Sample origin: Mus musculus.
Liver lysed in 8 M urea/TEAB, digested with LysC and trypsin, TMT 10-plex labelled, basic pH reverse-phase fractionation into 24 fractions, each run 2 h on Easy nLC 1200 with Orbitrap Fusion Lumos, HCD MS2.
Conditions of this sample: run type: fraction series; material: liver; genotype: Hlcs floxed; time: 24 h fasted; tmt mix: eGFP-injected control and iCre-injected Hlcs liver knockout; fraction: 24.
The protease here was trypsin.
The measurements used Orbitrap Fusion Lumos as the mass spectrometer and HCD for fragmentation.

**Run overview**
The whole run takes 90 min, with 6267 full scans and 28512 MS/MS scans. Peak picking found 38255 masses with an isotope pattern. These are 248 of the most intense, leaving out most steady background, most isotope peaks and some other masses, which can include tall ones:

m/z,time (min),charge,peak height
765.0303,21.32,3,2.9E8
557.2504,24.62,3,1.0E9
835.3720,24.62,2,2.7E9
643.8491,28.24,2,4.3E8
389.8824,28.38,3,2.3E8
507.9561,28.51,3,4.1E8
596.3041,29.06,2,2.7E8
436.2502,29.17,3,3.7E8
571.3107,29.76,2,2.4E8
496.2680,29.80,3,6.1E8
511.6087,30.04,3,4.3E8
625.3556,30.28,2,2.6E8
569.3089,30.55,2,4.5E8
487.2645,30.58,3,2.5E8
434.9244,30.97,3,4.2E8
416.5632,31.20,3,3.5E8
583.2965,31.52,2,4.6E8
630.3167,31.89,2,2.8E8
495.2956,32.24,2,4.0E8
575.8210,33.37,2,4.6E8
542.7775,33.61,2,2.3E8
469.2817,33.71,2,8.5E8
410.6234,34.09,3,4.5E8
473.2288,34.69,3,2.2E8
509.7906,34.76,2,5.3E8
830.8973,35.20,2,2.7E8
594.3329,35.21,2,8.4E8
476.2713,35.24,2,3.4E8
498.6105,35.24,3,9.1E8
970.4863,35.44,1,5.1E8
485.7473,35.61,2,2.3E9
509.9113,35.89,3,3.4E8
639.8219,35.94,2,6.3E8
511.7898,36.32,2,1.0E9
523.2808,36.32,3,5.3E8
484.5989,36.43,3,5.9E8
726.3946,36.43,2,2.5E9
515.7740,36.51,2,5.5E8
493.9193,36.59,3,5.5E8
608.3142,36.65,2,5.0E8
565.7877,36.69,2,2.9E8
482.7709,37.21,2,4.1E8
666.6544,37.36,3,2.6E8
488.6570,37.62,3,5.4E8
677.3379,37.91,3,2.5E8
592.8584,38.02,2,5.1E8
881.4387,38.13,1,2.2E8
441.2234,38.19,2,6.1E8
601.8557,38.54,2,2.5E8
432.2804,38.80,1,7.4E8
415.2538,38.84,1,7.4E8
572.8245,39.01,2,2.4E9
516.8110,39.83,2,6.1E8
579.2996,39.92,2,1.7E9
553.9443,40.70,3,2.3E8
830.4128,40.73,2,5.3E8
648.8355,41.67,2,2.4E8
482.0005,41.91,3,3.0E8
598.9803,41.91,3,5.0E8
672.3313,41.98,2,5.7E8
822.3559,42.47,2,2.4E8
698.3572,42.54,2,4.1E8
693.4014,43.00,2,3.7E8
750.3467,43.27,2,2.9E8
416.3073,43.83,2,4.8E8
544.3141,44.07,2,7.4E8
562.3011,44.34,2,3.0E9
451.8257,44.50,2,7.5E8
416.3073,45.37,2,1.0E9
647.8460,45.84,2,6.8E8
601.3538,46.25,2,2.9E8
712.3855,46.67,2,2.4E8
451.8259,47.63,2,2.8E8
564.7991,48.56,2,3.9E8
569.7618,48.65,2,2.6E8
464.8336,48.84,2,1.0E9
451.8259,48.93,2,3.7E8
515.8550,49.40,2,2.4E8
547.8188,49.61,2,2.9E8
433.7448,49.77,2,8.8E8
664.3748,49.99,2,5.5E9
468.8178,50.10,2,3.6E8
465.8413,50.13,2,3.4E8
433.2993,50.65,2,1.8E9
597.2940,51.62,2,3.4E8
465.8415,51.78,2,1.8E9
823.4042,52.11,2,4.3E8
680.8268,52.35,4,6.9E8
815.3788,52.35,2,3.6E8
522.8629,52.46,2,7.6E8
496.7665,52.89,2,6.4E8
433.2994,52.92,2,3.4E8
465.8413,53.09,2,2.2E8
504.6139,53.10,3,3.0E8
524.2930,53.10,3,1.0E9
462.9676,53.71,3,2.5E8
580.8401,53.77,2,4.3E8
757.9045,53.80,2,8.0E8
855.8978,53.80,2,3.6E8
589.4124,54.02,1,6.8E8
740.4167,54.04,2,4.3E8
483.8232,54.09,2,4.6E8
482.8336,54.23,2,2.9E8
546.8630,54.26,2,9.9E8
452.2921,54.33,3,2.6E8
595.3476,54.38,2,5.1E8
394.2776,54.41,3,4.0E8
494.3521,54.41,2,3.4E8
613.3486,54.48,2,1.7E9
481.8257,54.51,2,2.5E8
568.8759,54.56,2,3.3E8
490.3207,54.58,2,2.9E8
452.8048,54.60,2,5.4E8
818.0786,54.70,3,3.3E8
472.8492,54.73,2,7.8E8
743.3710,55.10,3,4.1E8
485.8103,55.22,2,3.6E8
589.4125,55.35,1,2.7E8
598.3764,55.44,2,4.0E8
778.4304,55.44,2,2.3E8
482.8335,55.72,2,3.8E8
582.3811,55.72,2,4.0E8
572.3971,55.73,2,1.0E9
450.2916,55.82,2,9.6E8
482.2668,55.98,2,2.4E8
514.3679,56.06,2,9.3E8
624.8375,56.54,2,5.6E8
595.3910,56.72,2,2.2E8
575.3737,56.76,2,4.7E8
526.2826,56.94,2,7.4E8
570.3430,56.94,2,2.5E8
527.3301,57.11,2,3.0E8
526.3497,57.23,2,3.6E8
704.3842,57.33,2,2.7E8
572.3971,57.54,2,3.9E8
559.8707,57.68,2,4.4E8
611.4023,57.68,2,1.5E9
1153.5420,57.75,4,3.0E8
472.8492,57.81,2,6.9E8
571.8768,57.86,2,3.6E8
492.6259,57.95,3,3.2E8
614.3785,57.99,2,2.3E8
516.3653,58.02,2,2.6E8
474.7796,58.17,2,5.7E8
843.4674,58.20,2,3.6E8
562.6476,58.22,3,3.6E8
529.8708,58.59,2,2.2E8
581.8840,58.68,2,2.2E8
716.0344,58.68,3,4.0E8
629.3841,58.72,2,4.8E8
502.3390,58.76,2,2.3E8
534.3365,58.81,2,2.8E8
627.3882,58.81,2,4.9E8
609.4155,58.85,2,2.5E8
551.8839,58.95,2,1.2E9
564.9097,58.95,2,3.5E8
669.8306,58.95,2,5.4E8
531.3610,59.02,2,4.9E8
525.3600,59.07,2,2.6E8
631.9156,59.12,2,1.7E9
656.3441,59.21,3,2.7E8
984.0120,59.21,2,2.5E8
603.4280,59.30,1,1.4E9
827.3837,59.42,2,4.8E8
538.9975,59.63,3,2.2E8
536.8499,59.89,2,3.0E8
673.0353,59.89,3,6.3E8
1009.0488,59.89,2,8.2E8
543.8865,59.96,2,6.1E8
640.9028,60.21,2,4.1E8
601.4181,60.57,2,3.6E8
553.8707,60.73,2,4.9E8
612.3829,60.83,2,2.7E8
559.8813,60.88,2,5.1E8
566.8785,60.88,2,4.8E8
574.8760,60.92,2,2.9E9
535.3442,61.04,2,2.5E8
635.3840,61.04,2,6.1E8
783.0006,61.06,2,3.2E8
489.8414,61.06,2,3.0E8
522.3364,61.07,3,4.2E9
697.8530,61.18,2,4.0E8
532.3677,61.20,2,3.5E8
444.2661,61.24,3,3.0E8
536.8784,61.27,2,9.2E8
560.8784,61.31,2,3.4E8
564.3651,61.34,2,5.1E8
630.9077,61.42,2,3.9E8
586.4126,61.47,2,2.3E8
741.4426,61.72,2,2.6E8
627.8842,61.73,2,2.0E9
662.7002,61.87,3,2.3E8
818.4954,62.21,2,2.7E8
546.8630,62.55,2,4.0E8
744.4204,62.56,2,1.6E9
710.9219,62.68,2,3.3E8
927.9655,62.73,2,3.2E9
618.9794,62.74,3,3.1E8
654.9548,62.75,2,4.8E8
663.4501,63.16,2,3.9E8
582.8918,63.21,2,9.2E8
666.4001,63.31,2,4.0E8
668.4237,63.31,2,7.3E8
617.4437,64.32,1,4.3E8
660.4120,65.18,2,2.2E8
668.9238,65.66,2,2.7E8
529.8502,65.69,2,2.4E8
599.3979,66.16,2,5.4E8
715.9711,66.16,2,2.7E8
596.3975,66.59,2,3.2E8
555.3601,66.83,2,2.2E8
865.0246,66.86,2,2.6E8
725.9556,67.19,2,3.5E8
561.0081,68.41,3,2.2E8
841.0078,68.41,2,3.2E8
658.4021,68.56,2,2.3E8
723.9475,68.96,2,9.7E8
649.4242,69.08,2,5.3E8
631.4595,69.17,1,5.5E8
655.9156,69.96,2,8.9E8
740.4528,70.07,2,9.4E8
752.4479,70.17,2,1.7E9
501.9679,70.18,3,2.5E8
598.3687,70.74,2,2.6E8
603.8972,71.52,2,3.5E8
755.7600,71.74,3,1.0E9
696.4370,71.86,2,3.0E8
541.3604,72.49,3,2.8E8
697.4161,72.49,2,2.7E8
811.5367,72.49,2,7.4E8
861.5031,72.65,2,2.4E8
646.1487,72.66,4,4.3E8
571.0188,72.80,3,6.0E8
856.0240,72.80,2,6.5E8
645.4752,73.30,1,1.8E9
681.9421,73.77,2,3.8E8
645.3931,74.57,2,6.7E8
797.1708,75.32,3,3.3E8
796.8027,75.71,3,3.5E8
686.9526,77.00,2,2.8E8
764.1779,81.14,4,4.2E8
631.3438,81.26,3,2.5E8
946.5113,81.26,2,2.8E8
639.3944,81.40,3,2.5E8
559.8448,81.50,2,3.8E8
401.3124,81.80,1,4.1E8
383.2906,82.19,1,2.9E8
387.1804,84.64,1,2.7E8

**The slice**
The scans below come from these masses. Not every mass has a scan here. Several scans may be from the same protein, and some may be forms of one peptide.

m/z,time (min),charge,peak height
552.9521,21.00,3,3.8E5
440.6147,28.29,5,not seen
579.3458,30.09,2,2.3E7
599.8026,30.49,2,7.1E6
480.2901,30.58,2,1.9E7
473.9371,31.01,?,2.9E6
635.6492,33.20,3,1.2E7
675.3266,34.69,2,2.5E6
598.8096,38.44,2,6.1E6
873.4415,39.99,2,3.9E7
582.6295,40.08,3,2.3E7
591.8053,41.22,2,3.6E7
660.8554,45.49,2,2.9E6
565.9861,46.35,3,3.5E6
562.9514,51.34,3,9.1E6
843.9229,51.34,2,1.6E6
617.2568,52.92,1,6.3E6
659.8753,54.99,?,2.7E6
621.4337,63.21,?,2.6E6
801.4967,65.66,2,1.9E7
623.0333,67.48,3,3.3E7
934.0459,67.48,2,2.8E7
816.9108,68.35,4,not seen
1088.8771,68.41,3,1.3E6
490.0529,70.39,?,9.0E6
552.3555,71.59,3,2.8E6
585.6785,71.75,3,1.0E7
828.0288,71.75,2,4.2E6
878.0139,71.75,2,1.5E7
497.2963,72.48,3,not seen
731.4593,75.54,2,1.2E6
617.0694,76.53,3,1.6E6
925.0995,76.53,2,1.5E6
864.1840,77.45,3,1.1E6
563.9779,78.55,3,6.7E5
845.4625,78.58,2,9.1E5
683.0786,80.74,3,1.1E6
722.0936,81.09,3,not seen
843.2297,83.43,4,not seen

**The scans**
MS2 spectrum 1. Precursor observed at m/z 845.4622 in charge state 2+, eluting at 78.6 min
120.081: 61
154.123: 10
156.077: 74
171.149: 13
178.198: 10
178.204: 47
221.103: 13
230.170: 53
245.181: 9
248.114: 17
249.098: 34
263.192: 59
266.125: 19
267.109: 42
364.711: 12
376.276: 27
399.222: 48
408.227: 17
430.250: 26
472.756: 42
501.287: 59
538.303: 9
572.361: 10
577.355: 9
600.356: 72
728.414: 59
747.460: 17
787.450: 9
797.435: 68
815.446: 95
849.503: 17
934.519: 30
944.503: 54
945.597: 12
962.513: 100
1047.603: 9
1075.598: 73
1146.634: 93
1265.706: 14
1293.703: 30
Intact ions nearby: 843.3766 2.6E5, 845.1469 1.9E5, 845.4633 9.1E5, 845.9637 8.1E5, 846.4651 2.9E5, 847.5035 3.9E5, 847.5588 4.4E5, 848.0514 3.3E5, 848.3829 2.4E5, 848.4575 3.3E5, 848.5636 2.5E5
Fragment assignments: immonium F (120.081); y1 (156.077); whole tag (230.170); y2-H2O (266.125); y2-NH3 (267.109); y6 2+ (364.711); b2 (430.250); y8-H2O 2+ (472.756); b3 (501.287); a4 (572.361); b4 (600.356); b5 (728.414); a6 (787.450); b6-H2O (797.435); b6 (815.446); a7 (934.519); b7-H2O (944.503); b7 (962.513); a8 (1047.603); b8 (1075.598); b9 (1146.634); a10 (1265.706); b10 (1293.703)
Top candidate: (+229.16)-AEAVQSFLAFIQH (0.99)
Protein: Microsomal triglyceride transfer protein large subunit (Mttp, O08601)

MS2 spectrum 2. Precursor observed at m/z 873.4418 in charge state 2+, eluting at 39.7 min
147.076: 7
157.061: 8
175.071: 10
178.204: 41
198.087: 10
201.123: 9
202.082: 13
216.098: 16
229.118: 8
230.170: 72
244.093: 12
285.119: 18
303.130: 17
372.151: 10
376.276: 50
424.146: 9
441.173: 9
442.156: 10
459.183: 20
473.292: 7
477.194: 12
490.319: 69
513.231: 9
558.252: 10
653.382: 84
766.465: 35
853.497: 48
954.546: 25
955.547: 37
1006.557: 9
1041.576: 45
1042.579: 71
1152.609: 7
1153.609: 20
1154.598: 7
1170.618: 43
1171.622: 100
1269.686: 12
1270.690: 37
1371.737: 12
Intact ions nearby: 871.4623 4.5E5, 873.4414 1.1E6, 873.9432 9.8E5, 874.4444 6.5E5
Fragment assignments: a2 (147.076); b2-H2O (157.061); b2 (175.071); internal-NT-H2O (198.087); internal-TV (201.123); internal-SN (202.082); internal-NT (216.098); internal-VE (229.118); whole tag (230.170); b3-H2O (244.093); internal-SNT-H2O (285.119); internal-SNT (303.130); y1 (376.276); b5-H2O (459.183); y2-NH3 (473.292); b5 (477.194); y2 (490.319); b6-H2O (558.252); y3 (653.382); y4 (766.465); y5 (853.497); y6 (954.546); y7 (1041.576); y8-H2O (1152.609); y8 (1170.618); y9 (1269.686)
Top candidate: SSSNTVESTSLYNK(+229.16) (0.99)
Protein: Bifunctional glutamate/proline--tRNA ligase (Eprs1, Q8CGC7)

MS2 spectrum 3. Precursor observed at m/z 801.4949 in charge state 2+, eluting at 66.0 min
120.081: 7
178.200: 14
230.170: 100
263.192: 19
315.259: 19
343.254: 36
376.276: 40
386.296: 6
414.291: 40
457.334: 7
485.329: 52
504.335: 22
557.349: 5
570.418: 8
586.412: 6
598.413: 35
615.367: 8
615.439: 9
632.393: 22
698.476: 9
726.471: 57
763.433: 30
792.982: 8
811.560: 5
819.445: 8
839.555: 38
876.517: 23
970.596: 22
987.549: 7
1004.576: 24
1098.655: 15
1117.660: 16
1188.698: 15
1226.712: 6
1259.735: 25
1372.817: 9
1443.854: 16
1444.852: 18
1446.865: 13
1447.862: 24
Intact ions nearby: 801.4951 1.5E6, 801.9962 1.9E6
Fragment assignments: whole tag (230.170); a1 (315.259); b1 (343.254); y1 (376.276); a2 (386.296); b2 (414.291); a3 (457.334); b3 (485.329); y2 (504.335); a4 (570.418); b4 (598.413); y3-NH3 (615.367); y3 (632.393); a5 (698.476); b5 (726.471); y4 (763.433); precursor-NH3 2+ (792.982); a6 (811.560); b6 (839.555); y5 (876.517); b7 (970.596); y6-NH3 (987.549); y6 (1004.576); b8 (1098.655); y7 (1117.660); y8 (1188.698); b9 (1226.712); y9 (1259.735)
Top candidate: (+229.16)-LAALQLMQQK(+229.16) (0.99)
Protein: Clustered mitochondria protein homolog (Cluh, Q5SW19)

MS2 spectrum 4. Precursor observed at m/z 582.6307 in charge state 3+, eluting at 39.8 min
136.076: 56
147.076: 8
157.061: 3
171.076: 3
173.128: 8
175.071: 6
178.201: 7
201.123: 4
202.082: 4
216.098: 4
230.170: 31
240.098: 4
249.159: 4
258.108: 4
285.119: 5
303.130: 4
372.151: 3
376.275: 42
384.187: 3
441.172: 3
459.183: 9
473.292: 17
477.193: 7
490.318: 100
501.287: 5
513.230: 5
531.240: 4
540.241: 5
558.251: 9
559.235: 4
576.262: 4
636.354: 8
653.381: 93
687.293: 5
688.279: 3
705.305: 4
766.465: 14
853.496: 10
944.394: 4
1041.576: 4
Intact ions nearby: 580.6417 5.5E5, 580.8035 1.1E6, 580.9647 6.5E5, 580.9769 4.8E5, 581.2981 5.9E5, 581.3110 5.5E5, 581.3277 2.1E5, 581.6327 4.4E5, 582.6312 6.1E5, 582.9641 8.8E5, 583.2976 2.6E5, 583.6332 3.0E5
The same neutral mass as scan 2, in a different charge state and at about the same time. The peaks in common include scan 2's b2, b5, y1, y2, y3, y4, y5 and y7.
Fragment assignments: immonium Y (136.076); a2 (147.076); b2-H2O (157.061); internal-TV-CO (173.128); b2 (175.071); internal-TV (201.123); internal-SN (202.082); internal-NT (216.098); whole tag (230.170); internal-SNT-H2O (285.119); internal-SNT (303.130); y1 (376.275); b5-H2O (459.183); y2-NH3 (473.292); b5 (477.193); y2 (490.318); b6-H2O (558.251); b6-NH3 (559.235); b6 (576.262); y3-NH3 (636.354); y3 (653.381); b7-H2O (687.293); b7-NH3 (688.279); b7 (705.305); y4 (766.465); y5 (853.496); y7 (1041.576)
Top candidate: SSSNTVESTSLYNK(+229.16) (0.99)
Protein: Bifunctional glutamate/proline--tRNA ligase (Eprs1, Q8CGC7)

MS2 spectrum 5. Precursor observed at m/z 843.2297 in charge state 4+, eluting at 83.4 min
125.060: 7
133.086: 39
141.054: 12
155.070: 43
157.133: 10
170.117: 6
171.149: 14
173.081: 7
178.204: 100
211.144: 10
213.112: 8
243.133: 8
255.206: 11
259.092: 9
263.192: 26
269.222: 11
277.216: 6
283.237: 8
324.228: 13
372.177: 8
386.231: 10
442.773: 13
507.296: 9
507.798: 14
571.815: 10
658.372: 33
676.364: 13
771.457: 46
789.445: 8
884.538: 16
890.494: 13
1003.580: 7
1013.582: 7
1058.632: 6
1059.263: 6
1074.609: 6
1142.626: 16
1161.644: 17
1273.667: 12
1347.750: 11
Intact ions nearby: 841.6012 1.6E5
Fragment assignments: internal-PLL (324.228); internal-LEE (372.177); b5 (658.372); y6 (676.364); b6 (771.457); y7 (789.445); b7 (884.538); y8 (890.494); y9 (1003.580); b8 (1013.582); y10 (1074.609); b9 (1142.626); y11 (1161.644); b10 (1273.667); y13 (1347.750)
Top candidate: (+229.16)-GGISNILEEMVVQPLLVSVSALTLATETVR as its M+1 isotope (0.90)
Protein: T-complex protein 1 subunit delta (Cct4, P80315)

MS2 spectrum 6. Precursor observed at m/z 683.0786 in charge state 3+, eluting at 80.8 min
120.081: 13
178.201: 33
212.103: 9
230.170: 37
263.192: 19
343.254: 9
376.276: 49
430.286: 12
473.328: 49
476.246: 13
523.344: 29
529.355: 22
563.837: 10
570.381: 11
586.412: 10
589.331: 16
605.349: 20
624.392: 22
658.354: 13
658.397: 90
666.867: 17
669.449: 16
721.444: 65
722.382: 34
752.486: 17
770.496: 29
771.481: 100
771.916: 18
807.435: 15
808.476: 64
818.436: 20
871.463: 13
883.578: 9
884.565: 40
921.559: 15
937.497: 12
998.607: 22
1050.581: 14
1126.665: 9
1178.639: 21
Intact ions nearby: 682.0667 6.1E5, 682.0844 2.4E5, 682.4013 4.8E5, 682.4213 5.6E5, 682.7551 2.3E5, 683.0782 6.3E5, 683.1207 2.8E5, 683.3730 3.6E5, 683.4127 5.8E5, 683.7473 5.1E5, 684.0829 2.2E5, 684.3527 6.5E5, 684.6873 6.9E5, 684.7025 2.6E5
Fragment assignments: immonium F (120.081); whole tag (230.170); y1 (376.276); b2 (430.286); y2 (523.344); b3 (529.355); y3 (624.392); b4 (658.397); y4 (721.444); b5 (771.481); y5 (808.476); b6 (884.565); y6 (921.559); b7 (998.607); b8 (1126.665)
Top candidate: (+229.16)-SLVELLNQISPTFK(+229.16) (0.98)
Protein: Clustered mitochondria protein homolog (Cluh, Q5SW19)

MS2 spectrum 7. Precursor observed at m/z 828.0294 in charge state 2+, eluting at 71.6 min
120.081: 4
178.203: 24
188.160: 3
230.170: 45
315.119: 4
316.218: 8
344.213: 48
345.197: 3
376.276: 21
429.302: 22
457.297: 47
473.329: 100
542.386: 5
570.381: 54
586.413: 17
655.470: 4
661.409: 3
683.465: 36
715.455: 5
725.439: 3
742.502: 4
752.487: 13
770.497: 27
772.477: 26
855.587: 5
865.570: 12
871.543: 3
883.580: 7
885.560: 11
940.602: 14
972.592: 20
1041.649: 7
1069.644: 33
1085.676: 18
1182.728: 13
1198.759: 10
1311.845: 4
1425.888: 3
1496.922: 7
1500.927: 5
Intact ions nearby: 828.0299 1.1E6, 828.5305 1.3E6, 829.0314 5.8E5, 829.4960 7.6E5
Fragment assignments: whole tag (230.170); a1 (316.218); b1 (344.213); y1 (376.276); a2 (429.302); b2 (457.297); y2 (473.329); a3 (542.386); b3 (570.381); y3 (586.413); a4 (655.470); b4 (683.465); y4 (715.455); a5 (742.502); b5-H2O (752.487); b5 (770.497); y5 (772.477); a6 (855.587); b6-H2O (865.570); b6 (883.580); y6 (885.560); b7 (940.602); y7 (972.592); a8 (1041.649); b8 (1069.644); y8 (1085.676); b9 (1182.728); y9 (1198.759); y10 (1311.845)
Top candidate: (+229.16)-NILLSIGELPK(+229.16) (0.99)
Protein: Microsomal triglyceride transfer protein large subunit (Mttp, O08601)

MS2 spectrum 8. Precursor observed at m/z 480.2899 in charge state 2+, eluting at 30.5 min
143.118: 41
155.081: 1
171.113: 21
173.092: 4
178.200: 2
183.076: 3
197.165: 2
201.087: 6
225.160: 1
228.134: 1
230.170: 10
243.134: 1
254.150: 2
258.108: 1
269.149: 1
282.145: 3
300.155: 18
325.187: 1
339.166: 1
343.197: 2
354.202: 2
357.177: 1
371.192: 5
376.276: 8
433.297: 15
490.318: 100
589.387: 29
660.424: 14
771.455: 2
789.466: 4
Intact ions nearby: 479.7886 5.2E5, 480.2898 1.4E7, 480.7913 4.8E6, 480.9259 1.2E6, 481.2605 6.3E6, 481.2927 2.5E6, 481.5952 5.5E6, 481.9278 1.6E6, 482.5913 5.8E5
Fragment assignments: a2 (143.118); b2 (171.113); internal-EA-CO (173.092); internal-EA-H2O (183.076); internal-EA (201.087); internal-AVG (228.134); whole tag (230.170); internal-IE (243.134); b3-H2O (282.145); b3 (300.155); a4 (343.197); internal-EAVG (357.177); b4 (371.192); y1 (376.276); y2 (433.297); y3 (490.318); y4 (589.387); y5 (660.424); y6-H2O (771.455); y6 (789.466)
Top candidate: GIEAVGGK(+229.16) (0.99)
Protein: Cytochrome b-c1 complex subunit 2, mitochondrial (Uqcrc2, Q9DB77)

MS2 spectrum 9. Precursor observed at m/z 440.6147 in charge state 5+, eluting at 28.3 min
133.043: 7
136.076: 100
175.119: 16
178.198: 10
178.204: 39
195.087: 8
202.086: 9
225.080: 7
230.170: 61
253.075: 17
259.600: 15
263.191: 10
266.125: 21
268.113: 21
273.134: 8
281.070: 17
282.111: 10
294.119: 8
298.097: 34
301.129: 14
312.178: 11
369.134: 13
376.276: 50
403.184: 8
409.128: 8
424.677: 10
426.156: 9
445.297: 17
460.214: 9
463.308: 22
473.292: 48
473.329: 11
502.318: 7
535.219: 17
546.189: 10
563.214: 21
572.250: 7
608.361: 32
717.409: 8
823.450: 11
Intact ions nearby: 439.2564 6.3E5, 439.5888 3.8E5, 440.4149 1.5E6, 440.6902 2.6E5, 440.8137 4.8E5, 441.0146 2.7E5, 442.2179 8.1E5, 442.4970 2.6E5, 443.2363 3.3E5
Fragment assignments: -
Top candidate: no reliable match

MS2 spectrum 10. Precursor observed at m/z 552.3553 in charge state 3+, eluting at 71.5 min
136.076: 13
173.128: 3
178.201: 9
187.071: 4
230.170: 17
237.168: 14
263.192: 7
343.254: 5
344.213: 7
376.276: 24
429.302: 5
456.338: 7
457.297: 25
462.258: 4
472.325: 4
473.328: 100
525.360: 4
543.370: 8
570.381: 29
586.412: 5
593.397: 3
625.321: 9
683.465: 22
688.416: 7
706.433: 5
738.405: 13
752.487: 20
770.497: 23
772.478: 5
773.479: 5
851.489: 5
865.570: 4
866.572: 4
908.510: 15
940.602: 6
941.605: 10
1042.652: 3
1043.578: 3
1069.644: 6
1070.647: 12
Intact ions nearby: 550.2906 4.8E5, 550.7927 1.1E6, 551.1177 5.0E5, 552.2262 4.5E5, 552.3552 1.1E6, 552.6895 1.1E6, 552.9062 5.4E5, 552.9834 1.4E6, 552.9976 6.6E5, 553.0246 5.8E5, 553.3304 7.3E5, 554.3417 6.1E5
The same neutral mass as scan 7, in a different charge state and at about the same time. Shared peaks include that scan's b4, b5, b7, b8, y1, y2, y3 and y5.
Fragment assignments: internal-GE (187.071); whole tag (230.170); y2 2+ (237.168); b1 (344.213); y1 (376.276); a2 (429.302); b2 (457.297); y2 (473.328); b3 (570.381); y3 (586.412); b4 (683.465); b5-H2O (752.487); b5 (770.497); y5 (772.478); b6-H2O (865.570); b6-H2O M+1 (866.572); b7 (940.602); b8 (1069.644)
Top candidate: (+229.16)-NILLSIGELPK(+229.16) (0.99)
Protein: Microsomal triglyceride transfer protein large subunit (Mttp, O08601)

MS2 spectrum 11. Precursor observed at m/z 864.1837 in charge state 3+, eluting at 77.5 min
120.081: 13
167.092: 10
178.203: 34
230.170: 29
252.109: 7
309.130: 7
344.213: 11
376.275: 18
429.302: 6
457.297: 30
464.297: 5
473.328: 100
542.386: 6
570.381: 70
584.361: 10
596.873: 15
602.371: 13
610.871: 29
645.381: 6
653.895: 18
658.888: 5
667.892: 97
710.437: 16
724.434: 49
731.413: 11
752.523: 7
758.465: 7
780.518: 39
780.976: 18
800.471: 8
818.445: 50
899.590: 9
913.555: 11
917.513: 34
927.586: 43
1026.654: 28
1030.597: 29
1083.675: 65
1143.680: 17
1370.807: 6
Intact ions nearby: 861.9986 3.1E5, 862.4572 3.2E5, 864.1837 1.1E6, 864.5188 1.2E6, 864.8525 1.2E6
Fragment assignments: immonium F (120.081); whole tag (230.170); internal-HN (252.109); internal-GHN (309.130); b1 (344.213); y1 (376.275); a2 (429.302); b2 (457.297); y2 (473.328); a3 (542.386); b3 (570.381); y3-H2O (584.361); y3 (602.371); b9 2+ (610.871); b10-H2O 2+ (658.888); b10 2+ (667.892); b11 2+ (724.434); y4 (731.413); a5 (752.523); b5 (780.518); b12 2+ (780.976); y5 (818.445); a6 (899.590); y6 (917.513); b6 (927.586); b7 (1026.654); y7 (1030.597); b8 (1083.675); y8 (1143.680); y10 (1370.807)
Top candidate: (+229.16)-NLLPLFVGHNLLLVSEEPK(+229.16) (0.99)
Protein: Large ribosomal subunit protein uL10m (Mrpl10, Q3TBW2)

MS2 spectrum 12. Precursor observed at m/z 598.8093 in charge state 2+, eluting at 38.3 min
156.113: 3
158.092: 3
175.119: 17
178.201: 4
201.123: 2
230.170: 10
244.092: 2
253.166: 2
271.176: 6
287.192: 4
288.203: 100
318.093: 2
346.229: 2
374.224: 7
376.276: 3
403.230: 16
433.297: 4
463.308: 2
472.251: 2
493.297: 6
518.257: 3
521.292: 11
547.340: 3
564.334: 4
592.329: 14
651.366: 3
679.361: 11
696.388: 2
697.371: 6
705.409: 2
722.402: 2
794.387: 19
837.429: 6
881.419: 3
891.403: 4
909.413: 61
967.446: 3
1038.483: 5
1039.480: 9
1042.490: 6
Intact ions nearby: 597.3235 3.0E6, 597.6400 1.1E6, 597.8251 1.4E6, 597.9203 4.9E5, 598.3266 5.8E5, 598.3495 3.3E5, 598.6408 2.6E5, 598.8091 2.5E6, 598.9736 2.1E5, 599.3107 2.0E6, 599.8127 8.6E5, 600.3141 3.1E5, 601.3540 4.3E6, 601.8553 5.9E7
Fragment assignments: y1-NH3 (158.092); y1 (175.119); whole tag (230.170); y2-NH3 (271.176); b1 (287.192); y2 (288.203); internal-SN(+0.98)D (318.093); a2 (346.229); b2 (374.224); y3 (403.230); a3 (493.297); y4 (518.257); b3 (521.292); a4 (564.334); b4 (592.329); a5 (651.366); b5 (679.361); b6 (794.387); a7 (881.419); b7-H2O (891.403); b7 (909.413)
Top candidate: (+229.16)-GSFASN(+0.98)DIR (0.99)
Protein: Microsomal triglyceride transfer protein large subunit (Mttp, O08601)

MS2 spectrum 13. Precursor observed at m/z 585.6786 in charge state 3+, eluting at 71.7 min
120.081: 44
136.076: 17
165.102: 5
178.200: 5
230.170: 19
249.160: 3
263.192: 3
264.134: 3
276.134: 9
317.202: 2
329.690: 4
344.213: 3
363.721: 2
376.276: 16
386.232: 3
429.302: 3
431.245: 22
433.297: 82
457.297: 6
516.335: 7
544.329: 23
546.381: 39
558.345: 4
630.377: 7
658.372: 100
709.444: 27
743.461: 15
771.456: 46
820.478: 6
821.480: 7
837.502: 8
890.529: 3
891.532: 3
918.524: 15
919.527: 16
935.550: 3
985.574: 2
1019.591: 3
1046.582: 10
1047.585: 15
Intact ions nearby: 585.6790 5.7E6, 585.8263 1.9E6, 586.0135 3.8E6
Fragment assignments: immonium F (120.081); immonium Y (136.076); whole tag (230.170); internal-FQ (276.134); b1 (317.202); y1 (376.276); b2 (431.245); y2 (433.297); a3 (516.335); b3 (544.329); y3 (546.381); a4 (630.377); b4 (658.372); y4 (709.444); a5 (743.461); b5 (771.456); y5-NH3 (820.478); y5 (837.502); a6 (890.529); a6 M+1 (891.532); b6 (918.524); b6 M+1 (919.527); b7 (1046.582)
Top candidate: (+229.16)-SNLNIFQYIGK(+229.16) (0.99)
Protein: Microsomal triglyceride transfer protein large subunit (Mttp, O08601)

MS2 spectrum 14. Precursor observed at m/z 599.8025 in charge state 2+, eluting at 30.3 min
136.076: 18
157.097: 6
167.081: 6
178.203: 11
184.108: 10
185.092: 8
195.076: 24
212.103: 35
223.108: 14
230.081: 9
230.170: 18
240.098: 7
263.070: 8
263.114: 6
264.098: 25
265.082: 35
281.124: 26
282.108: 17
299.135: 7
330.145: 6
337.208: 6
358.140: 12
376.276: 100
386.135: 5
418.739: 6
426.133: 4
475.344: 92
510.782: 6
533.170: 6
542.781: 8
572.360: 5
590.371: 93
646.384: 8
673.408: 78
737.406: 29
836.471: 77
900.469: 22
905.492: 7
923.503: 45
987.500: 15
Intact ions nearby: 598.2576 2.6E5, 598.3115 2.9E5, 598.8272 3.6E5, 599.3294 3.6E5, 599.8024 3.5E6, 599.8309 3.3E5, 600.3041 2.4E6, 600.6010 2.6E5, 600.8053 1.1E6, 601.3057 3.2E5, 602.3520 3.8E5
Fragment assignments: immonium Y (136.076); internal-PS-CO (157.097); internal-PS-H2O (167.081); a2 (184.108); internal-PS (185.092); b2-NH3 (195.076); b2 (212.103); whole tag (230.170); internal-M(+15.99)D (263.070); b3-H2O (281.124); b3-NH3 (282.108); b3 (299.135); y1 (376.276); internal-YM(+15.99)D (426.133); y2 (475.344); y7-CH4SO 2+ (510.782); y7 2+ (542.781); y3-H2O (572.360); y3 (590.371); y4-CH4SO (673.408); y4 (737.406); y5-CH4SO (836.471); y5 (900.469); y6-CH4SO (923.503); y6 (987.500)
Top candidate: NPSYM(+15.99)DVK(+229.16) (0.99)
Protein: Microsomal triglyceride transfer protein large subunit (Mttp, O08601)

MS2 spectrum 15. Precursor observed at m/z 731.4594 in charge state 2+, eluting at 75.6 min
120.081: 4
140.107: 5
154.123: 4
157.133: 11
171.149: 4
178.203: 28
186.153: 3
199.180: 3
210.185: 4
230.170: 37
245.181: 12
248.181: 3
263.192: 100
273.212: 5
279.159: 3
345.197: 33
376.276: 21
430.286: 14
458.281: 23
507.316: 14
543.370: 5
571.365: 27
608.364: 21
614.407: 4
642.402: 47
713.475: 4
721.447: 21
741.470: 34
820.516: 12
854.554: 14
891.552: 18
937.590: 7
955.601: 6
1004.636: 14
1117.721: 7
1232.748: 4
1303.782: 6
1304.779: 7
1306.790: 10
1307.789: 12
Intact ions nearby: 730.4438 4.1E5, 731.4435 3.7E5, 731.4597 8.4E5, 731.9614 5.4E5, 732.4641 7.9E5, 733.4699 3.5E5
Fragment assignments: whole tag (230.170); b1 (345.197); y1 (376.276); a2 (430.286); b2 (458.281); y2 (507.316); a3 (543.370); b3 (571.365); y3 (608.364); a4 (614.407); b4 (642.402); a5 (713.475); y4 (721.447); b5 (741.470); y5 (820.516); b6 (854.554); y6 (891.552); b7-H2O (937.590); b7 (955.601); y7 (1004.636); y8 (1117.721)
Top candidate: (+229.16)-DILAVLTMK(+229.16) (0.99)
Protein: Heat shock 70 kDa protein 14 (Hspa14, Q99M31)

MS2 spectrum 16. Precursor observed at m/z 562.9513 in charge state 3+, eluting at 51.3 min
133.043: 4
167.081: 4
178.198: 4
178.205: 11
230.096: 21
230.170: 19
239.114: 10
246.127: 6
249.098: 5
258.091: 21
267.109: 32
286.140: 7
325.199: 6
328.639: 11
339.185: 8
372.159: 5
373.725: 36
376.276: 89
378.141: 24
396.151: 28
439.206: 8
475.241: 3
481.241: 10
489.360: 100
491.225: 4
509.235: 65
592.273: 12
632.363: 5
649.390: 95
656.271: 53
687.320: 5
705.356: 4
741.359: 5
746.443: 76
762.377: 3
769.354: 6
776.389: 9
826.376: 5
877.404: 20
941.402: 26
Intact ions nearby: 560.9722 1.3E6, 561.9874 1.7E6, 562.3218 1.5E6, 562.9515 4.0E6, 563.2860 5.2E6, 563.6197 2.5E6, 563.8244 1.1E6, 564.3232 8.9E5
Fragment assignments: immonium C(cam) (133.043); internal-PC(+57.02)-CO (230.096); whole tag (230.170); a2 (239.114); b2-H2O (249.098); internal-PC(+57.02) (258.091); b2 (267.109); internal-LGD (286.140); y3 2+ (325.199); b5 2+ (328.639); y4 2+ (373.725); y1 (376.276); b3-H2O (378.141); b3 (396.151); a4 (481.241); y2 (489.360); b4-H2O (491.225); b4 (509.235); b5-CH4SO (592.273); y3-NH3 (632.363); y3 (649.390); b5 (656.271); b6-CH4SO (705.356); a6 (741.359); y4 (746.443); b7-CH4SO (762.377); b6 (769.354); b7 (826.376); b8-CH4SO (877.404); b8 (941.402)
Top candidate: HEELM(+15.99)LGDPC(+57.02)LK(+229.16) (0.99)
Protein: Bifunctional glutamate/proline--tRNA ligase (Eprs1, Q8CGC7)

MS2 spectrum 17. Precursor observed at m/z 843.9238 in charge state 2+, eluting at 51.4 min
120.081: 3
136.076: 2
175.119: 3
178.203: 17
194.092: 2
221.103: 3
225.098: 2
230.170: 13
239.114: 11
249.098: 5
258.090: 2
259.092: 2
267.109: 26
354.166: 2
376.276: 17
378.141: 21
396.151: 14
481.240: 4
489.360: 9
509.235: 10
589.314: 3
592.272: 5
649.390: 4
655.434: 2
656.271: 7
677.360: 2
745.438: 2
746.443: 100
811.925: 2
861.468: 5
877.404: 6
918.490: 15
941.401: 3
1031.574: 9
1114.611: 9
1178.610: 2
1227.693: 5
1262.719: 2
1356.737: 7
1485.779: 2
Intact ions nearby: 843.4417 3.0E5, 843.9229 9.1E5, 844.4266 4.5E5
Same neutral mass as scan 16, at another charge and at about the same time. Recurring here: that scan's b3, b4, b5, b8, y1, y2, y3 and y4.
Fragment assignments: whole tag (230.170); a2 (239.114); b2-H2O (249.098); internal-PC(+57.02) (258.090); internal-EE (259.092); b2 (267.109); y1 (376.276); b3-H2O (378.141); b3 (396.151); a4 (481.240); y2 (489.360); b4 (509.235); b5-CH4SO (592.272); y3 (649.390); b5 (656.271); y4 (746.443); precursor-CH4SO 2+ (811.925); y5 (861.468); b8-CH4SO (877.404); y6 (918.490); b8 (941.401); y7 (1031.574); y8-CH4SO (1114.611); y8 (1178.610); y9-CH4SO (1227.693); y10-CH4SO (1356.737); y11-CH4SO (1485.779)
Top candidate: HEELM(+15.99)LGDPC(+57.02)LK(+229.16) (0.99)
Protein: Bifunctional glutamate/proline--tRNA ligase (Eprs1, Q8CGC7)

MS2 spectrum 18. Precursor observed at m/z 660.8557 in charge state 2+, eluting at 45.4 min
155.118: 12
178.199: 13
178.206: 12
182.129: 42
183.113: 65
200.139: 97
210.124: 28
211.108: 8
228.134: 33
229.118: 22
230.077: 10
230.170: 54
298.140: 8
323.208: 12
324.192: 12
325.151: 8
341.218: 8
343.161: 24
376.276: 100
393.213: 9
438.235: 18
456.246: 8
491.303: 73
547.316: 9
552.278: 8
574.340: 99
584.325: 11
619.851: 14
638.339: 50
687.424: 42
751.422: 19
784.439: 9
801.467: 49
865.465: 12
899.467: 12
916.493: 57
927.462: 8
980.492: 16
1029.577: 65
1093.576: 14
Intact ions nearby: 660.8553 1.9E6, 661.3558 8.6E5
Fragment assignments: a2 (200.139); b2-H2O (210.124); b2-NH3 (211.108); b2 (228.134); internal-LD (229.118); internal-DN (230.077); whole tag (230.170); b3-H2O (323.208); b3-NH3 (324.192); b3 (341.218); internal-LDN (343.161); y1 (376.276); b4-H2O (438.235); b4 (456.246); y2 (491.303); b5-H2O (552.278); y3-CH4SO (574.340); y3 (638.339); y4-CH4SO (687.424); y4 (751.422); y5-CH4SO (801.467); y5 (865.465); y6-CH4SO (916.493); y6 (980.492); y7-CH4SO (1029.577); y7 (1093.576)
Top candidate: QVLDNLM(+15.99)DK(+229.16) (0.99)
Protein: Ras association (RalGDS/AF-6) and pleckstrin homology domains 1 (Raph1, F2Z3U3)

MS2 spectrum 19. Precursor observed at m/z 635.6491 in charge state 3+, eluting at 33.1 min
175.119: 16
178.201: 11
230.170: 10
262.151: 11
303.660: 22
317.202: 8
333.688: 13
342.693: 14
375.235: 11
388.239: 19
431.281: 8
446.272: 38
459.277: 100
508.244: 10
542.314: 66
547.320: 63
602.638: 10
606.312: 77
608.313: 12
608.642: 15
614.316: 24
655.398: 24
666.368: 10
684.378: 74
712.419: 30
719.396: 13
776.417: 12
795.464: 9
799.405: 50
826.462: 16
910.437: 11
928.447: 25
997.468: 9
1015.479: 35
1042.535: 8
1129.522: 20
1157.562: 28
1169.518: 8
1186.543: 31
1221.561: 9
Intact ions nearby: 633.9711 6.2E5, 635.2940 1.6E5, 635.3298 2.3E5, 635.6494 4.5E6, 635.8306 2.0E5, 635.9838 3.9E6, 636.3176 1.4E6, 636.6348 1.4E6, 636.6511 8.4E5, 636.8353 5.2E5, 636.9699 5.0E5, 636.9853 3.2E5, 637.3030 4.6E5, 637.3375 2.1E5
Fragment assignments: y1 (175.119); whole tag (230.170); y2 (262.151); b1 (317.202); y6-H2O 2+ (333.688); y6 2+ (342.693); y3 (375.235); b2 (388.239); a3 (431.281); y4 (446.272); b3 (459.277); y9 2+ (508.244); b4-CH4SO (542.314); y5 (547.320); b4 (606.312); precursor-CH4SO 3+ (614.316); b5-CH4SO (655.398); y6-H2O (666.368); y6 (684.378); b6-CH4SO (712.419); b5 (719.396); b6 (776.417); y7 (799.405); b7-CH4SO (826.462); y8-H2O (910.437); y8 (928.447); y9-H2O (997.468); y9 (1015.479); b9-CH4SO (1042.535); y10 (1129.522); b10-CH4SO (1157.562); y11-NH3 (1169.518); y11 (1186.543); b10 (1221.561)
Top candidate: (+229.16)-SAAM(+15.99)LGNSEDHTALSR (0.99)
Protein: Sorting nexin-2 (Snx2, Q9CWK8)

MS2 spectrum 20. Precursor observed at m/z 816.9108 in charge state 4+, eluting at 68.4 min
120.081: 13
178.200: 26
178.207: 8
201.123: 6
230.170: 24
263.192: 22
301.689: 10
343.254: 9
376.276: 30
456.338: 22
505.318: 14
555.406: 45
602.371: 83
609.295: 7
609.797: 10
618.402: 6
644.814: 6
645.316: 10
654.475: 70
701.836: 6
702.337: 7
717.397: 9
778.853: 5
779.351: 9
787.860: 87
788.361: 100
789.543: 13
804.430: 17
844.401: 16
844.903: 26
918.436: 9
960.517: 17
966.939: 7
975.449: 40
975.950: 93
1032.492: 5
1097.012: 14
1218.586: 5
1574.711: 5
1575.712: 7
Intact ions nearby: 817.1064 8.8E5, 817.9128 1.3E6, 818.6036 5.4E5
Fragment assignments: immonium F (120.081); whole tag (230.170); y3 2+ (301.689); y1 (376.276); y2 (505.318); y3 (602.371); b8 2+ (609.295); b8 2+ M+1 (609.797); b9 2+ (644.814); b10 2+ (701.836); b10 2+ M+1 (702.337); y4 (717.397); b12-H2O 2+ (778.853); b12-NH3 2+ (779.351); b12 2+ (787.860); b12 2+ M+1 (788.361); y5 (804.430); b13 2+ (844.401); b13 2+ M+1 (844.903); y7 (960.517); b15-NH3 2+ (966.939); b15 2+ (975.449); b15 2+ M+1 (975.950); b12 (1574.711); b12 M+1 (1575.712)
Top candidate: (+229.16)-SRDEIEEEANGDIFDIEIGVSDPEK(+229.16) (0.99)
Protein: Sorting nexin-2 (Snx2, Q9CWK8)

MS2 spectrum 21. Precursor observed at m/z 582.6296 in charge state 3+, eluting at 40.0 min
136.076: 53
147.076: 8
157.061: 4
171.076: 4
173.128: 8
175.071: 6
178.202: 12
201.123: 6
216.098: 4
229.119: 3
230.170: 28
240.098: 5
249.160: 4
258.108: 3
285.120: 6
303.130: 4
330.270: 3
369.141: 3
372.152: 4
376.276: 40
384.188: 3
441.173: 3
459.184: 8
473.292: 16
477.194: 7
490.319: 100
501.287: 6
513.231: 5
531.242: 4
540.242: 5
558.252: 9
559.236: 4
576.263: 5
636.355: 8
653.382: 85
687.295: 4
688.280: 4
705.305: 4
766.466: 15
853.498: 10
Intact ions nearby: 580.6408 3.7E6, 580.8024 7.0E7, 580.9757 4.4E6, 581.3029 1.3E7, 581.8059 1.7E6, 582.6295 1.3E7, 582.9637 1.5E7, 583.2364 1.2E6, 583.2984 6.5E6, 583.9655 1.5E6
The same neutral mass as scan 2, in a different charge state and at about the same time. Recurring here: scan 2's b2, b5, y1, y2, y3, y4 and y5.
Fragment assignments: immonium Y (136.076); a2 (147.076); b2-H2O (157.061); internal-TV-CO (173.128); b2 (175.071); internal-TV (201.123); internal-NT (216.098); internal-VE (229.119); whole tag (230.170); internal-SNT-H2O (285.120); internal-SNT (303.130); y1 (376.276); b5-H2O (459.184); y2-NH3 (473.292); b5 (477.194); y2 (490.319); b6-H2O (558.252); b6-NH3 (559.236); b6 (576.263); y3-NH3 (636.355); y3 (653.382); b7-H2O (687.295); b7-NH3 (688.280); b7 (705.305); y4 (766.466); y5 (853.498)
Top candidate: SSSNTVESTSLYNK(+229.16) (0.99)
Protein: Bifunctional glutamate/proline--tRNA ligase (Eprs1, Q8CGC7)

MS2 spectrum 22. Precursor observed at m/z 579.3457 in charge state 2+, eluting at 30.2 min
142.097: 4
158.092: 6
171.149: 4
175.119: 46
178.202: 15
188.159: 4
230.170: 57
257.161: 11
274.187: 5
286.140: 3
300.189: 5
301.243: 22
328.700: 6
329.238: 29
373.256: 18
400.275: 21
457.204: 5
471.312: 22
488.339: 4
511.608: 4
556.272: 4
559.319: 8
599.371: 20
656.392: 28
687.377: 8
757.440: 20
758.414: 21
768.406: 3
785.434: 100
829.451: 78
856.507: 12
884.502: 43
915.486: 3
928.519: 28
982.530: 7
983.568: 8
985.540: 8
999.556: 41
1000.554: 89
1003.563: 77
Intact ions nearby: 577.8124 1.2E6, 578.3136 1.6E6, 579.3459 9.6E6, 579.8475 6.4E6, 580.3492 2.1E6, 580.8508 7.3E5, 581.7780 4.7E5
Fragment assignments: y1-NH3 (158.092); y1 (175.119); whole tag (230.170); y2-NH3 (257.161); y2 (274.187); internal-GEV (286.140); a1 (301.243); b1 (329.238); y3 (373.256); b2 (400.275); b3 (471.312); y5 (559.319); b4 (599.371); b5 (656.392); y6 (687.377); a6 (757.440); y7 (758.414); b6-NH3 (768.406); b6 (785.434); y8 (829.451); a7 (856.507); b7 (884.502); b8 (983.568)
Top candidate: (+229.16)-VAAQGEVVR (0.99)
Protein: Bifunctional glutamate/proline--tRNA ligase (Eprs1, Q8CGC7)

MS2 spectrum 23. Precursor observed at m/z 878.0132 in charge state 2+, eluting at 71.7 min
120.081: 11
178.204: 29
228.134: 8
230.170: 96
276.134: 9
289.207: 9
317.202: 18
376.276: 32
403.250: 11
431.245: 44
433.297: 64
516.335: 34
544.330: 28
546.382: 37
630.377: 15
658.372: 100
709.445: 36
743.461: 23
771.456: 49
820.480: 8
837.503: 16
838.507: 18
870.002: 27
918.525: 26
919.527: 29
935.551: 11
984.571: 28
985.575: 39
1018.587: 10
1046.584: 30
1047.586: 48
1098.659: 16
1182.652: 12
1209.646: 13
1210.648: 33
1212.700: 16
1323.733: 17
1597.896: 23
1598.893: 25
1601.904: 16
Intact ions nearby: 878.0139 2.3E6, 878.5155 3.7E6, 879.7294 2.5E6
Same neutral mass as scan 13, in a different charge state and at about the same time. Recurring here: scan 13's b5, b6, b7, y1, y2, y3, y4 and y5.
Fragment assignments: immonium F (120.081); internal-NL (228.134); whole tag (230.170); internal-FQ (276.134); a1 (289.207); b1 (317.202); y1 (376.276); a2 (403.250); b2 (431.245); y2 (433.297); a3 (516.335); b3 (544.330); y3 (546.382); a4 (630.377); b4 (658.372); y4 (709.445); a5 (743.461); b5 (771.456); y5-NH3 (820.480); y5 (837.503); b6 (918.525); b6 M+1 (919.527); y6 (984.571); a7 (1018.587); b7 (1046.584); b8 (1209.646)
Top candidate: (+229.16)-SNLNIFQYIGK(+229.16) (0.99)
Protein: Microsomal triglyceride transfer protein large subunit (Mttp, O08601)

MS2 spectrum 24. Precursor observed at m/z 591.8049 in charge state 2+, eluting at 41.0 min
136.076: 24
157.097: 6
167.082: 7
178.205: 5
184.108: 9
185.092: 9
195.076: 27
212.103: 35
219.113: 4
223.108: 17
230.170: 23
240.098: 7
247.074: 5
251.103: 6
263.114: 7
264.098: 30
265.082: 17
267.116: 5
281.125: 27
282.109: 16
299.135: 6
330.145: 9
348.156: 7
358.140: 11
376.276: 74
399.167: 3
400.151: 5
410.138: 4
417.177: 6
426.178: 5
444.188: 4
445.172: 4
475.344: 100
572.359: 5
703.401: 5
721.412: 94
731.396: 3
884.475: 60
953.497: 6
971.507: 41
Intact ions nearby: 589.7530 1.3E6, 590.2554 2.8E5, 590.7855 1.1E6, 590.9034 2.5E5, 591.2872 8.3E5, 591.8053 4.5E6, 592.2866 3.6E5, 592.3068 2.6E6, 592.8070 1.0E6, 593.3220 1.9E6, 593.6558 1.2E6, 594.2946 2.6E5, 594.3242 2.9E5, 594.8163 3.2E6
Compared with scan 14, this peptide measures about 16.00 Da lighter. The peaks in common include scan 14's b2, b3, y1 and y2. Moved by the same mass: scan 14's y4 to 721.412, y5 to 884.475, y6 to 971.507.
Fragment assignments: immonium Y (136.076); internal-PS-CO (157.097); internal-PS-H2O (167.082); a2 (184.108); internal-PS (185.092); b2-NH3 (195.076); b2 (212.103); internal-SY-CO (223.108); whole tag (230.170); internal-MD (247.074); internal-SY (251.103); b3-H2O (281.125); b3-NH3 (282.109); b3 (299.135); internal-PSY-H2O (330.145); internal-PSY (348.156); y1 (376.276); internal-YMD (410.138); b4-H2O (444.188); b4-NH3 (445.172); y2 (475.344); y3-H2O (572.359); y4-H2O (703.401); y4 (721.412); y5 (884.475); y6-H2O (953.497); y6 (971.507)
Top candidate: NPSYMDVK(+229.16) (0.99)
Protein: Microsomal triglyceride transfer protein large subunit (Mttp, O08601)

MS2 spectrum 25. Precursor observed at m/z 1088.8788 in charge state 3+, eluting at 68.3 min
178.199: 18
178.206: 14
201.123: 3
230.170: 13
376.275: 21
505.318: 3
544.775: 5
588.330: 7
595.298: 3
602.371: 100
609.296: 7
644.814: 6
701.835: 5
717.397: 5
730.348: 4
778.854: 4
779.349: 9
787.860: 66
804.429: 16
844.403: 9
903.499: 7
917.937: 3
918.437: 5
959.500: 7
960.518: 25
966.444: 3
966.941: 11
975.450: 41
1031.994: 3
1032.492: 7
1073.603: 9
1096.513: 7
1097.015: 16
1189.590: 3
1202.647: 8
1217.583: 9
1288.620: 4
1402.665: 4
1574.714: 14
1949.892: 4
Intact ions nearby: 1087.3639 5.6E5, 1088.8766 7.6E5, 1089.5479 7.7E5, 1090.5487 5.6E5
The same neutral mass as scan 20, at another charge and at about the same time. Recurring here: scan 20's b13 2+, b15 2+, y1, y2, y3, y4, y5 and y7.
Fragment assignments: whole tag (230.170); y1 (376.275); y2 (505.318); b7 2+ (544.775); b3 (588.330); y3 (602.371); b8 2+ (609.296); b9 2+ (644.814); b10 2+ (701.835); y4 (717.397); b11 2+ (730.348); b12-H2O 2+ (778.854); b12-NH3 2+ (779.349); b12 2+ (787.860); y5 (804.429); b13 2+ (844.403); y6 (903.499); b14 2+ (917.937); b14 2+ M+1 (918.437); b6 (959.500); y7 (960.518); b15-H2O 2+ (966.444); b15-NH3 2+ (966.941); b15 2+ (975.450); b16 2+ (1031.994); b16 2+ M+1 (1032.492); y8 (1073.603); b17 2+ (1096.513); b17 2+ M+1 (1097.015); a8 (1189.590); y9 (1202.647); b8 (1217.583); b9 (1288.620); b10 (1402.665); b12 (1574.714); b15 (1949.892)
Top candidate: (+229.16)-SRDEIEEEANGDIFDIEIGVSDPEK(+229.16) (0.99)
Protein: Sorting nexin-2 (Snx2, Q9CWK8)

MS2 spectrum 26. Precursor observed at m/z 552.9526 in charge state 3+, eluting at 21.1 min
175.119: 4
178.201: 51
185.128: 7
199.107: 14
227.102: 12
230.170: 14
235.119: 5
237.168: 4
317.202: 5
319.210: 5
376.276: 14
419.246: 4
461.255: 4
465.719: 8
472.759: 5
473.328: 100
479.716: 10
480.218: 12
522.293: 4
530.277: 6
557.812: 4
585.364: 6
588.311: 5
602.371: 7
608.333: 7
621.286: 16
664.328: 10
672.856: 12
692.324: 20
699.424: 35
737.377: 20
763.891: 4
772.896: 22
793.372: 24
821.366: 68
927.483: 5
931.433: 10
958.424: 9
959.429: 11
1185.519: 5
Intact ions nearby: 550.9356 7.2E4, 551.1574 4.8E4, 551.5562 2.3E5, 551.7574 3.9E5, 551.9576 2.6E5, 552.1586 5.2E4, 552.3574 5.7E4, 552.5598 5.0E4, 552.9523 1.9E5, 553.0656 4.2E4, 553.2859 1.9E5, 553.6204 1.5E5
Fragment assignments: internal-PE-CO (199.107); internal-PE (227.102); whole tag (230.170); internal-HP (235.119); y2 2+ (237.168); b1 (317.202); y1 (376.276); b3 (461.255); y2 (473.328); b7 2+ (479.716); y3 (602.371); b4 (621.286); a5 (664.328); b5 (692.324); y4 (699.424); a6 (793.372); b6 (821.366); b7 (958.424)
Top candidate: (+229.16)-SGSC(+57.02)AEHPEPK(+229.16) (0.99)
Protein: Ras association (RalGDS/AF-6) and pleckstrin homology domains 1 (Raph1, F2Z3U3)

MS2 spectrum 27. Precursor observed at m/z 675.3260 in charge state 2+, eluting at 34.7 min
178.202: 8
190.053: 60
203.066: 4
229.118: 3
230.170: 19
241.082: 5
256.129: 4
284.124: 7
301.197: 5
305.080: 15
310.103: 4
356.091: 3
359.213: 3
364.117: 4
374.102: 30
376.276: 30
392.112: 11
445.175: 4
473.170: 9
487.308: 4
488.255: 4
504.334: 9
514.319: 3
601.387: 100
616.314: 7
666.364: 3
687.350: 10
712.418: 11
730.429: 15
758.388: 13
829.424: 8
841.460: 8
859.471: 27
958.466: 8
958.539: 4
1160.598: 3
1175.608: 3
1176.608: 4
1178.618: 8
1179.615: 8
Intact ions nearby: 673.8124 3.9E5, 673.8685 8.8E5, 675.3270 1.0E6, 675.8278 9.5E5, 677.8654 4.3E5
Fragment assignments: b1 (190.053); internal-DS (203.066); internal-VE (229.118); whole tag (230.170); b2-CH4SO (241.082); b2 (305.080); a3 (364.117); b3-H2O (374.102); y1 (376.276); b3 (392.112); b4-H2O (473.170); y2-NH3 (487.308); y2 (504.334); y3 (601.387); y4-H2O (712.418); y4 (730.429); y5-H2O (841.460); y5 (859.471); y6 (958.539); y8 (1160.598)
Top candidate: (+42.01)-M(+15.99)DSVEEPQK(+229.16) (0.99)
Protein: Activating transcription factor 7-interacting protein 1 (Atf7ip, Q7TT18)

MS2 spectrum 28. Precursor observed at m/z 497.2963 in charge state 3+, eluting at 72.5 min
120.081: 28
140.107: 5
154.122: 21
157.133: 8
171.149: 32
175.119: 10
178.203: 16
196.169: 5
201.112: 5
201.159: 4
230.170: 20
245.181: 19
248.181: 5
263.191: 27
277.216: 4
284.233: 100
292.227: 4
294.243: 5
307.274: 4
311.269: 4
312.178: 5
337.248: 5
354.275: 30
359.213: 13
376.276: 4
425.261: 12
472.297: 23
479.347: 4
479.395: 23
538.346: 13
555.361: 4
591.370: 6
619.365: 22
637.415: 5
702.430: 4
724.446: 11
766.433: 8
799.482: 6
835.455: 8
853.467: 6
Fragment assignments: immonium F (120.081); y1 (175.119); whole tag (230.170); y2 (312.178); b1 (359.213); y3 (425.261); b2 (472.297); y4 (538.346); a3 (591.370); b3 (619.365); y5 (637.415); y6 (724.446); b4 (766.433); b5-H2O (835.455); b5 (853.467)
Top candidate: (+229.16)-ELFFSVLLHR (0.99)
Protein: Inter-alpha-trypsin inhibitor heavy chain H2 (Itih2, Q61703)

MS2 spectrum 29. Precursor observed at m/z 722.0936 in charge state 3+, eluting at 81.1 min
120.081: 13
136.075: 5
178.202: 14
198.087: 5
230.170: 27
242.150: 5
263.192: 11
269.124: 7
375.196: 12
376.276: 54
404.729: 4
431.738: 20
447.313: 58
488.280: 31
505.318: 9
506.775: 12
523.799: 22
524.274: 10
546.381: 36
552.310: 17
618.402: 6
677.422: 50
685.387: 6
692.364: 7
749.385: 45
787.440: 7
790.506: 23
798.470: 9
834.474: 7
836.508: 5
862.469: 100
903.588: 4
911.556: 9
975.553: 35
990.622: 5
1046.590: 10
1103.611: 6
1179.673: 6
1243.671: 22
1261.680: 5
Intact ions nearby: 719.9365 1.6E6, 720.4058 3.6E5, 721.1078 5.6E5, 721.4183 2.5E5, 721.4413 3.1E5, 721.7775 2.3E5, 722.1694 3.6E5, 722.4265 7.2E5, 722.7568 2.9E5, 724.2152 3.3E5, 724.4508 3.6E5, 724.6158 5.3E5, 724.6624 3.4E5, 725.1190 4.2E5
Fragment assignments: immonium F (120.081); whole tag (230.170); internal-AGL (242.150); y1 (376.276); y2 (447.313); b2 (524.274); y3 (546.381); y4 (677.422); b5-CH4SO (685.387); b4 (692.364); b5 (749.385); y5 (790.506); b6-CH4SO (798.470); a6 (834.474); b6 (862.469); y6 (903.588); b7-CH4SO (911.556); b7 (975.553); y7 (990.622); b8 (1046.590); b9 (1103.611); b11-H2O (1243.671); b11 (1261.680)
Top candidate: (+229.16)-FM(+15.99)PAGLIAGASLLMVAK(+229.16) (0.99)
Protein: Transmembrane protein 14C (Tmem14c, Q9CQN6)

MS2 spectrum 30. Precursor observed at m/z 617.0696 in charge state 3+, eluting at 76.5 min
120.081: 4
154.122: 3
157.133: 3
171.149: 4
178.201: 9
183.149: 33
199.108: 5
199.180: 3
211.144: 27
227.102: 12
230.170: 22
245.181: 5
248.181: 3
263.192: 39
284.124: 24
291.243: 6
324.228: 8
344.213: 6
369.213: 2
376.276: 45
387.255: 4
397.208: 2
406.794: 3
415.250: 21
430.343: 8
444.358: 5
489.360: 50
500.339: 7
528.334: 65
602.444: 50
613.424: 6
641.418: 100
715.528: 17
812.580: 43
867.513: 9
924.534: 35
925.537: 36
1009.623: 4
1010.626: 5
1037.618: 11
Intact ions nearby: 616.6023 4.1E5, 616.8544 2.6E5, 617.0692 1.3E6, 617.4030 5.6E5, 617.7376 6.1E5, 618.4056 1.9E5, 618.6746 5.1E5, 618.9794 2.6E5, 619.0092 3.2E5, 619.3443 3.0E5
Fragment assignments: internal-LP-CO (183.149); internal-PE-CO (199.108); internal-LP (211.144); internal-PE (227.102); whole tag (230.170); y2 2+ (245.181); internal-PEG (284.124); internal-LLP (324.228); b1 (344.213); y1 (376.276); a2 (387.255); internal-LPEG (397.208); y5 2+ (406.794); b2 (415.250); y2 (489.360); a3 (500.339); b3 (528.334); y3 (602.444); a4 (613.424); b4 (641.418); y4 (715.528); y5 (812.580); b6 (867.513); b7 (924.534); b7 M+1 (925.537); a8 (1009.623); b8 (1037.618)
Top candidate: (+229.16)-NALLPEGIPLLLK(+229.16) (0.99)
Protein: Microsomal triglyceride transfer protein large subunit (Mttp, O08601)

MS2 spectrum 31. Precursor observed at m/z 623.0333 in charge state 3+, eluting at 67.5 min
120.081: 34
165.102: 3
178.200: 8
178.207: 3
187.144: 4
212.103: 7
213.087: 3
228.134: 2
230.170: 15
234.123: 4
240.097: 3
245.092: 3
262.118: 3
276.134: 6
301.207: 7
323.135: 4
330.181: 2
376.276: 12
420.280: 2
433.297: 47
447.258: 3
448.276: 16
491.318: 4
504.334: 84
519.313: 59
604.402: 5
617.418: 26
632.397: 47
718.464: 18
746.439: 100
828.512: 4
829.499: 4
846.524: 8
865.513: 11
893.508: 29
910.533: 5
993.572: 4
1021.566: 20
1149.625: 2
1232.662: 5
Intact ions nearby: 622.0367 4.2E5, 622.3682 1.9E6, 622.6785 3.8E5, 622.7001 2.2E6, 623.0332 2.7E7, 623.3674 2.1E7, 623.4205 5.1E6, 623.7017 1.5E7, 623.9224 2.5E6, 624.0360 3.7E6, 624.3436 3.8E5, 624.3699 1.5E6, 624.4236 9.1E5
Fragment assignments: immonium F (120.081); internal-LN (228.134); whole tag (230.170); internal-NF-CO (234.123); internal-NF (262.118); internal-FQ (276.134); b1 (301.207); y1 (376.276); a2 (420.280); y2 (433.297); b2 (448.276); a3 (491.318); y3 (504.334); b3 (519.313); a4 (604.402); y4 (617.418); b4 (632.397); y5 (718.464); b5 (746.439); y6-H2O (828.512); y6-NH3 (829.499); y6 (846.524); a6 (865.513); b6 (893.508); a7 (993.572); b7 (1021.566); b8 (1149.625); b9-H2O (1232.662)
Top candidate: (+229.16)-AFALNFQQTIAGK(+229.16) (0.99)
Protein: Microsomal triglyceride transfer protein large subunit (Mttp, O08601)

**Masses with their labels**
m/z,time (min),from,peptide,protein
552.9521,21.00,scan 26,(+229.16)-SGSC(+57.02)AEHPEPK(+229.16),Raph1
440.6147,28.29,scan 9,unknown,-
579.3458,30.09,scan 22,(+229.16)-VAAQGEVVR,Eprs1
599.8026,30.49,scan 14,NPSYM(+15.99)DVK(+229.16),Mttp
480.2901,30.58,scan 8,GIEAVGGK(+229.16),Uqcrc2
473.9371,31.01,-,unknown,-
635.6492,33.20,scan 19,(+229.16)-SAAM(+15.99)LGNSEDHTALSR,Snx2
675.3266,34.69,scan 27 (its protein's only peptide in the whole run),(+42.01)-M(+15.99)DSVEEPQK(+229.16),Atf7ip (rests on one peptide)
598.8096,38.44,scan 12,(+229.16)-GSFASN(+0.98)DIR,Mttp
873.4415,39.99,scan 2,SSSNTVESTSLYNK(+229.16),Eprs1
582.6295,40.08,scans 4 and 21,SSSNTVESTSLYNK(+229.16),Eprs1
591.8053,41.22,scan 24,NPSYMDVK(+229.16),Mttp
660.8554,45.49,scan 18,QVLDNLM(+15.99)DK(+229.16),Raph1
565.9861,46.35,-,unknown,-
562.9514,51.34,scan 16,HEELM(+15.99)LGDPC(+57.02)LK(+229.16),Eprs1
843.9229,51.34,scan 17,HEELM(+15.99)LGDPC(+57.02)LK(+229.16),Eprs1
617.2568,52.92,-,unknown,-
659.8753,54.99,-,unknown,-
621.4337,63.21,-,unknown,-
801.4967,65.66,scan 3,(+229.16)-LAALQLMQQK(+229.16),Cluh
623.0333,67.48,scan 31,(+229.16)-AFALNFQQTIAGK(+229.16),Mttp
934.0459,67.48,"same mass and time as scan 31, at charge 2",(+229.16)-AFALNFQQTIAGK(+229.16),Mttp
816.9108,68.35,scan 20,(+229.16)-SRDEIEEEANGDIFDIEIGVSDPEK(+229.16),Snx2
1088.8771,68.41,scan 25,(+229.16)-SRDEIEEEANGDIFDIEIGVSDPEK(+229.16),Snx2
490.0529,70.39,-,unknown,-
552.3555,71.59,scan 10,(+229.16)-NILLSIGELPK(+229.16),Mttp
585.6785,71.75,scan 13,(+229.16)-SNLNIFQYIGK(+229.16),Mttp
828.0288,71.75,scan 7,(+229.16)-NILLSIGELPK(+229.16),Mttp
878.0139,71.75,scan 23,(+229.16)-SNLNIFQYIGK(+229.16),Mttp
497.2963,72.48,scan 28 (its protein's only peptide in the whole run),(+229.16)-ELFFSVLLHR,Itih2 (rests on one peptide)
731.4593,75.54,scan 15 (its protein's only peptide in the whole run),(+229.16)-DILAVLTMK(+229.16),Hspa14 (rests on one peptide)
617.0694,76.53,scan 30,(+229.16)-NALLPEGIPLLLK(+229.16),Mttp
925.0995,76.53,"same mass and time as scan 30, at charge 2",(+229.16)-NALLPEGIPLLLK(+229.16),Mttp
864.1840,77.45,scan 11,(+229.16)-NLLPLFVGHNLLLVSEEPK(+229.16),Mrpl10
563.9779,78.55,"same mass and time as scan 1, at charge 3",(+229.16)-AEAVQSFLAFIQH,Mttp
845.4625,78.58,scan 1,(+229.16)-AEAVQSFLAFIQH,Mttp
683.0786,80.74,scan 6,(+229.16)-SLVELLNQISPTFK(+229.16),Cluh
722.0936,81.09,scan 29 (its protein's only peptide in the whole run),(+229.16)-FM(+15.99)PAGLIAGASLLMVAK(+229.16),Tmem14c (rests on one peptide)
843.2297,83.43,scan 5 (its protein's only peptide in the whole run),(+229.16)-GGISNILEEMVVQPLLVSVSALTLATETVR as its M+1 isotope,Cct4 (rests on one peptide)

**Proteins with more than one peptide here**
- Scans 1, 7, 10, 12, 13, 14, 23, 24, 30 and 31: 7 peptides of Microsomal triglyceride transfer protein large subunit (Mttp, O08601). These scans cover residues 237-249, 323-335, 417-425, 479-491, 550-568 and 645-655 of its 894 residues.
- Scans 2, 4, 16, 17, 21 and 22: 3 peptides of Bifunctional glutamate/proline--tRNA ligase (Eprs1, Q8CGC7). These scans cover residues 651-662 and 816-838 of its 1512 residues.
- Scans 3 and 6: 2 peptides of Clustered mitochondria protein homolog (Cluh, Q5SW19). These scans cover residues 281-294 and 623-632 of its 1315 residues.
- Scans 18 and 26: 2 peptides of Ras association (RalGDS/AF-6) and pleckstrin homology domains 1 (Raph1, F2Z3U3). These scans cover residues 296-304 and 998-1008 of its 1266 residues.
- Scans 19, 20 and 25: 2 peptides of Sorting nexin-2 (Snx2, Q9CWK8). These scans cover residues 127-151 and 347-362 of its 519 residues.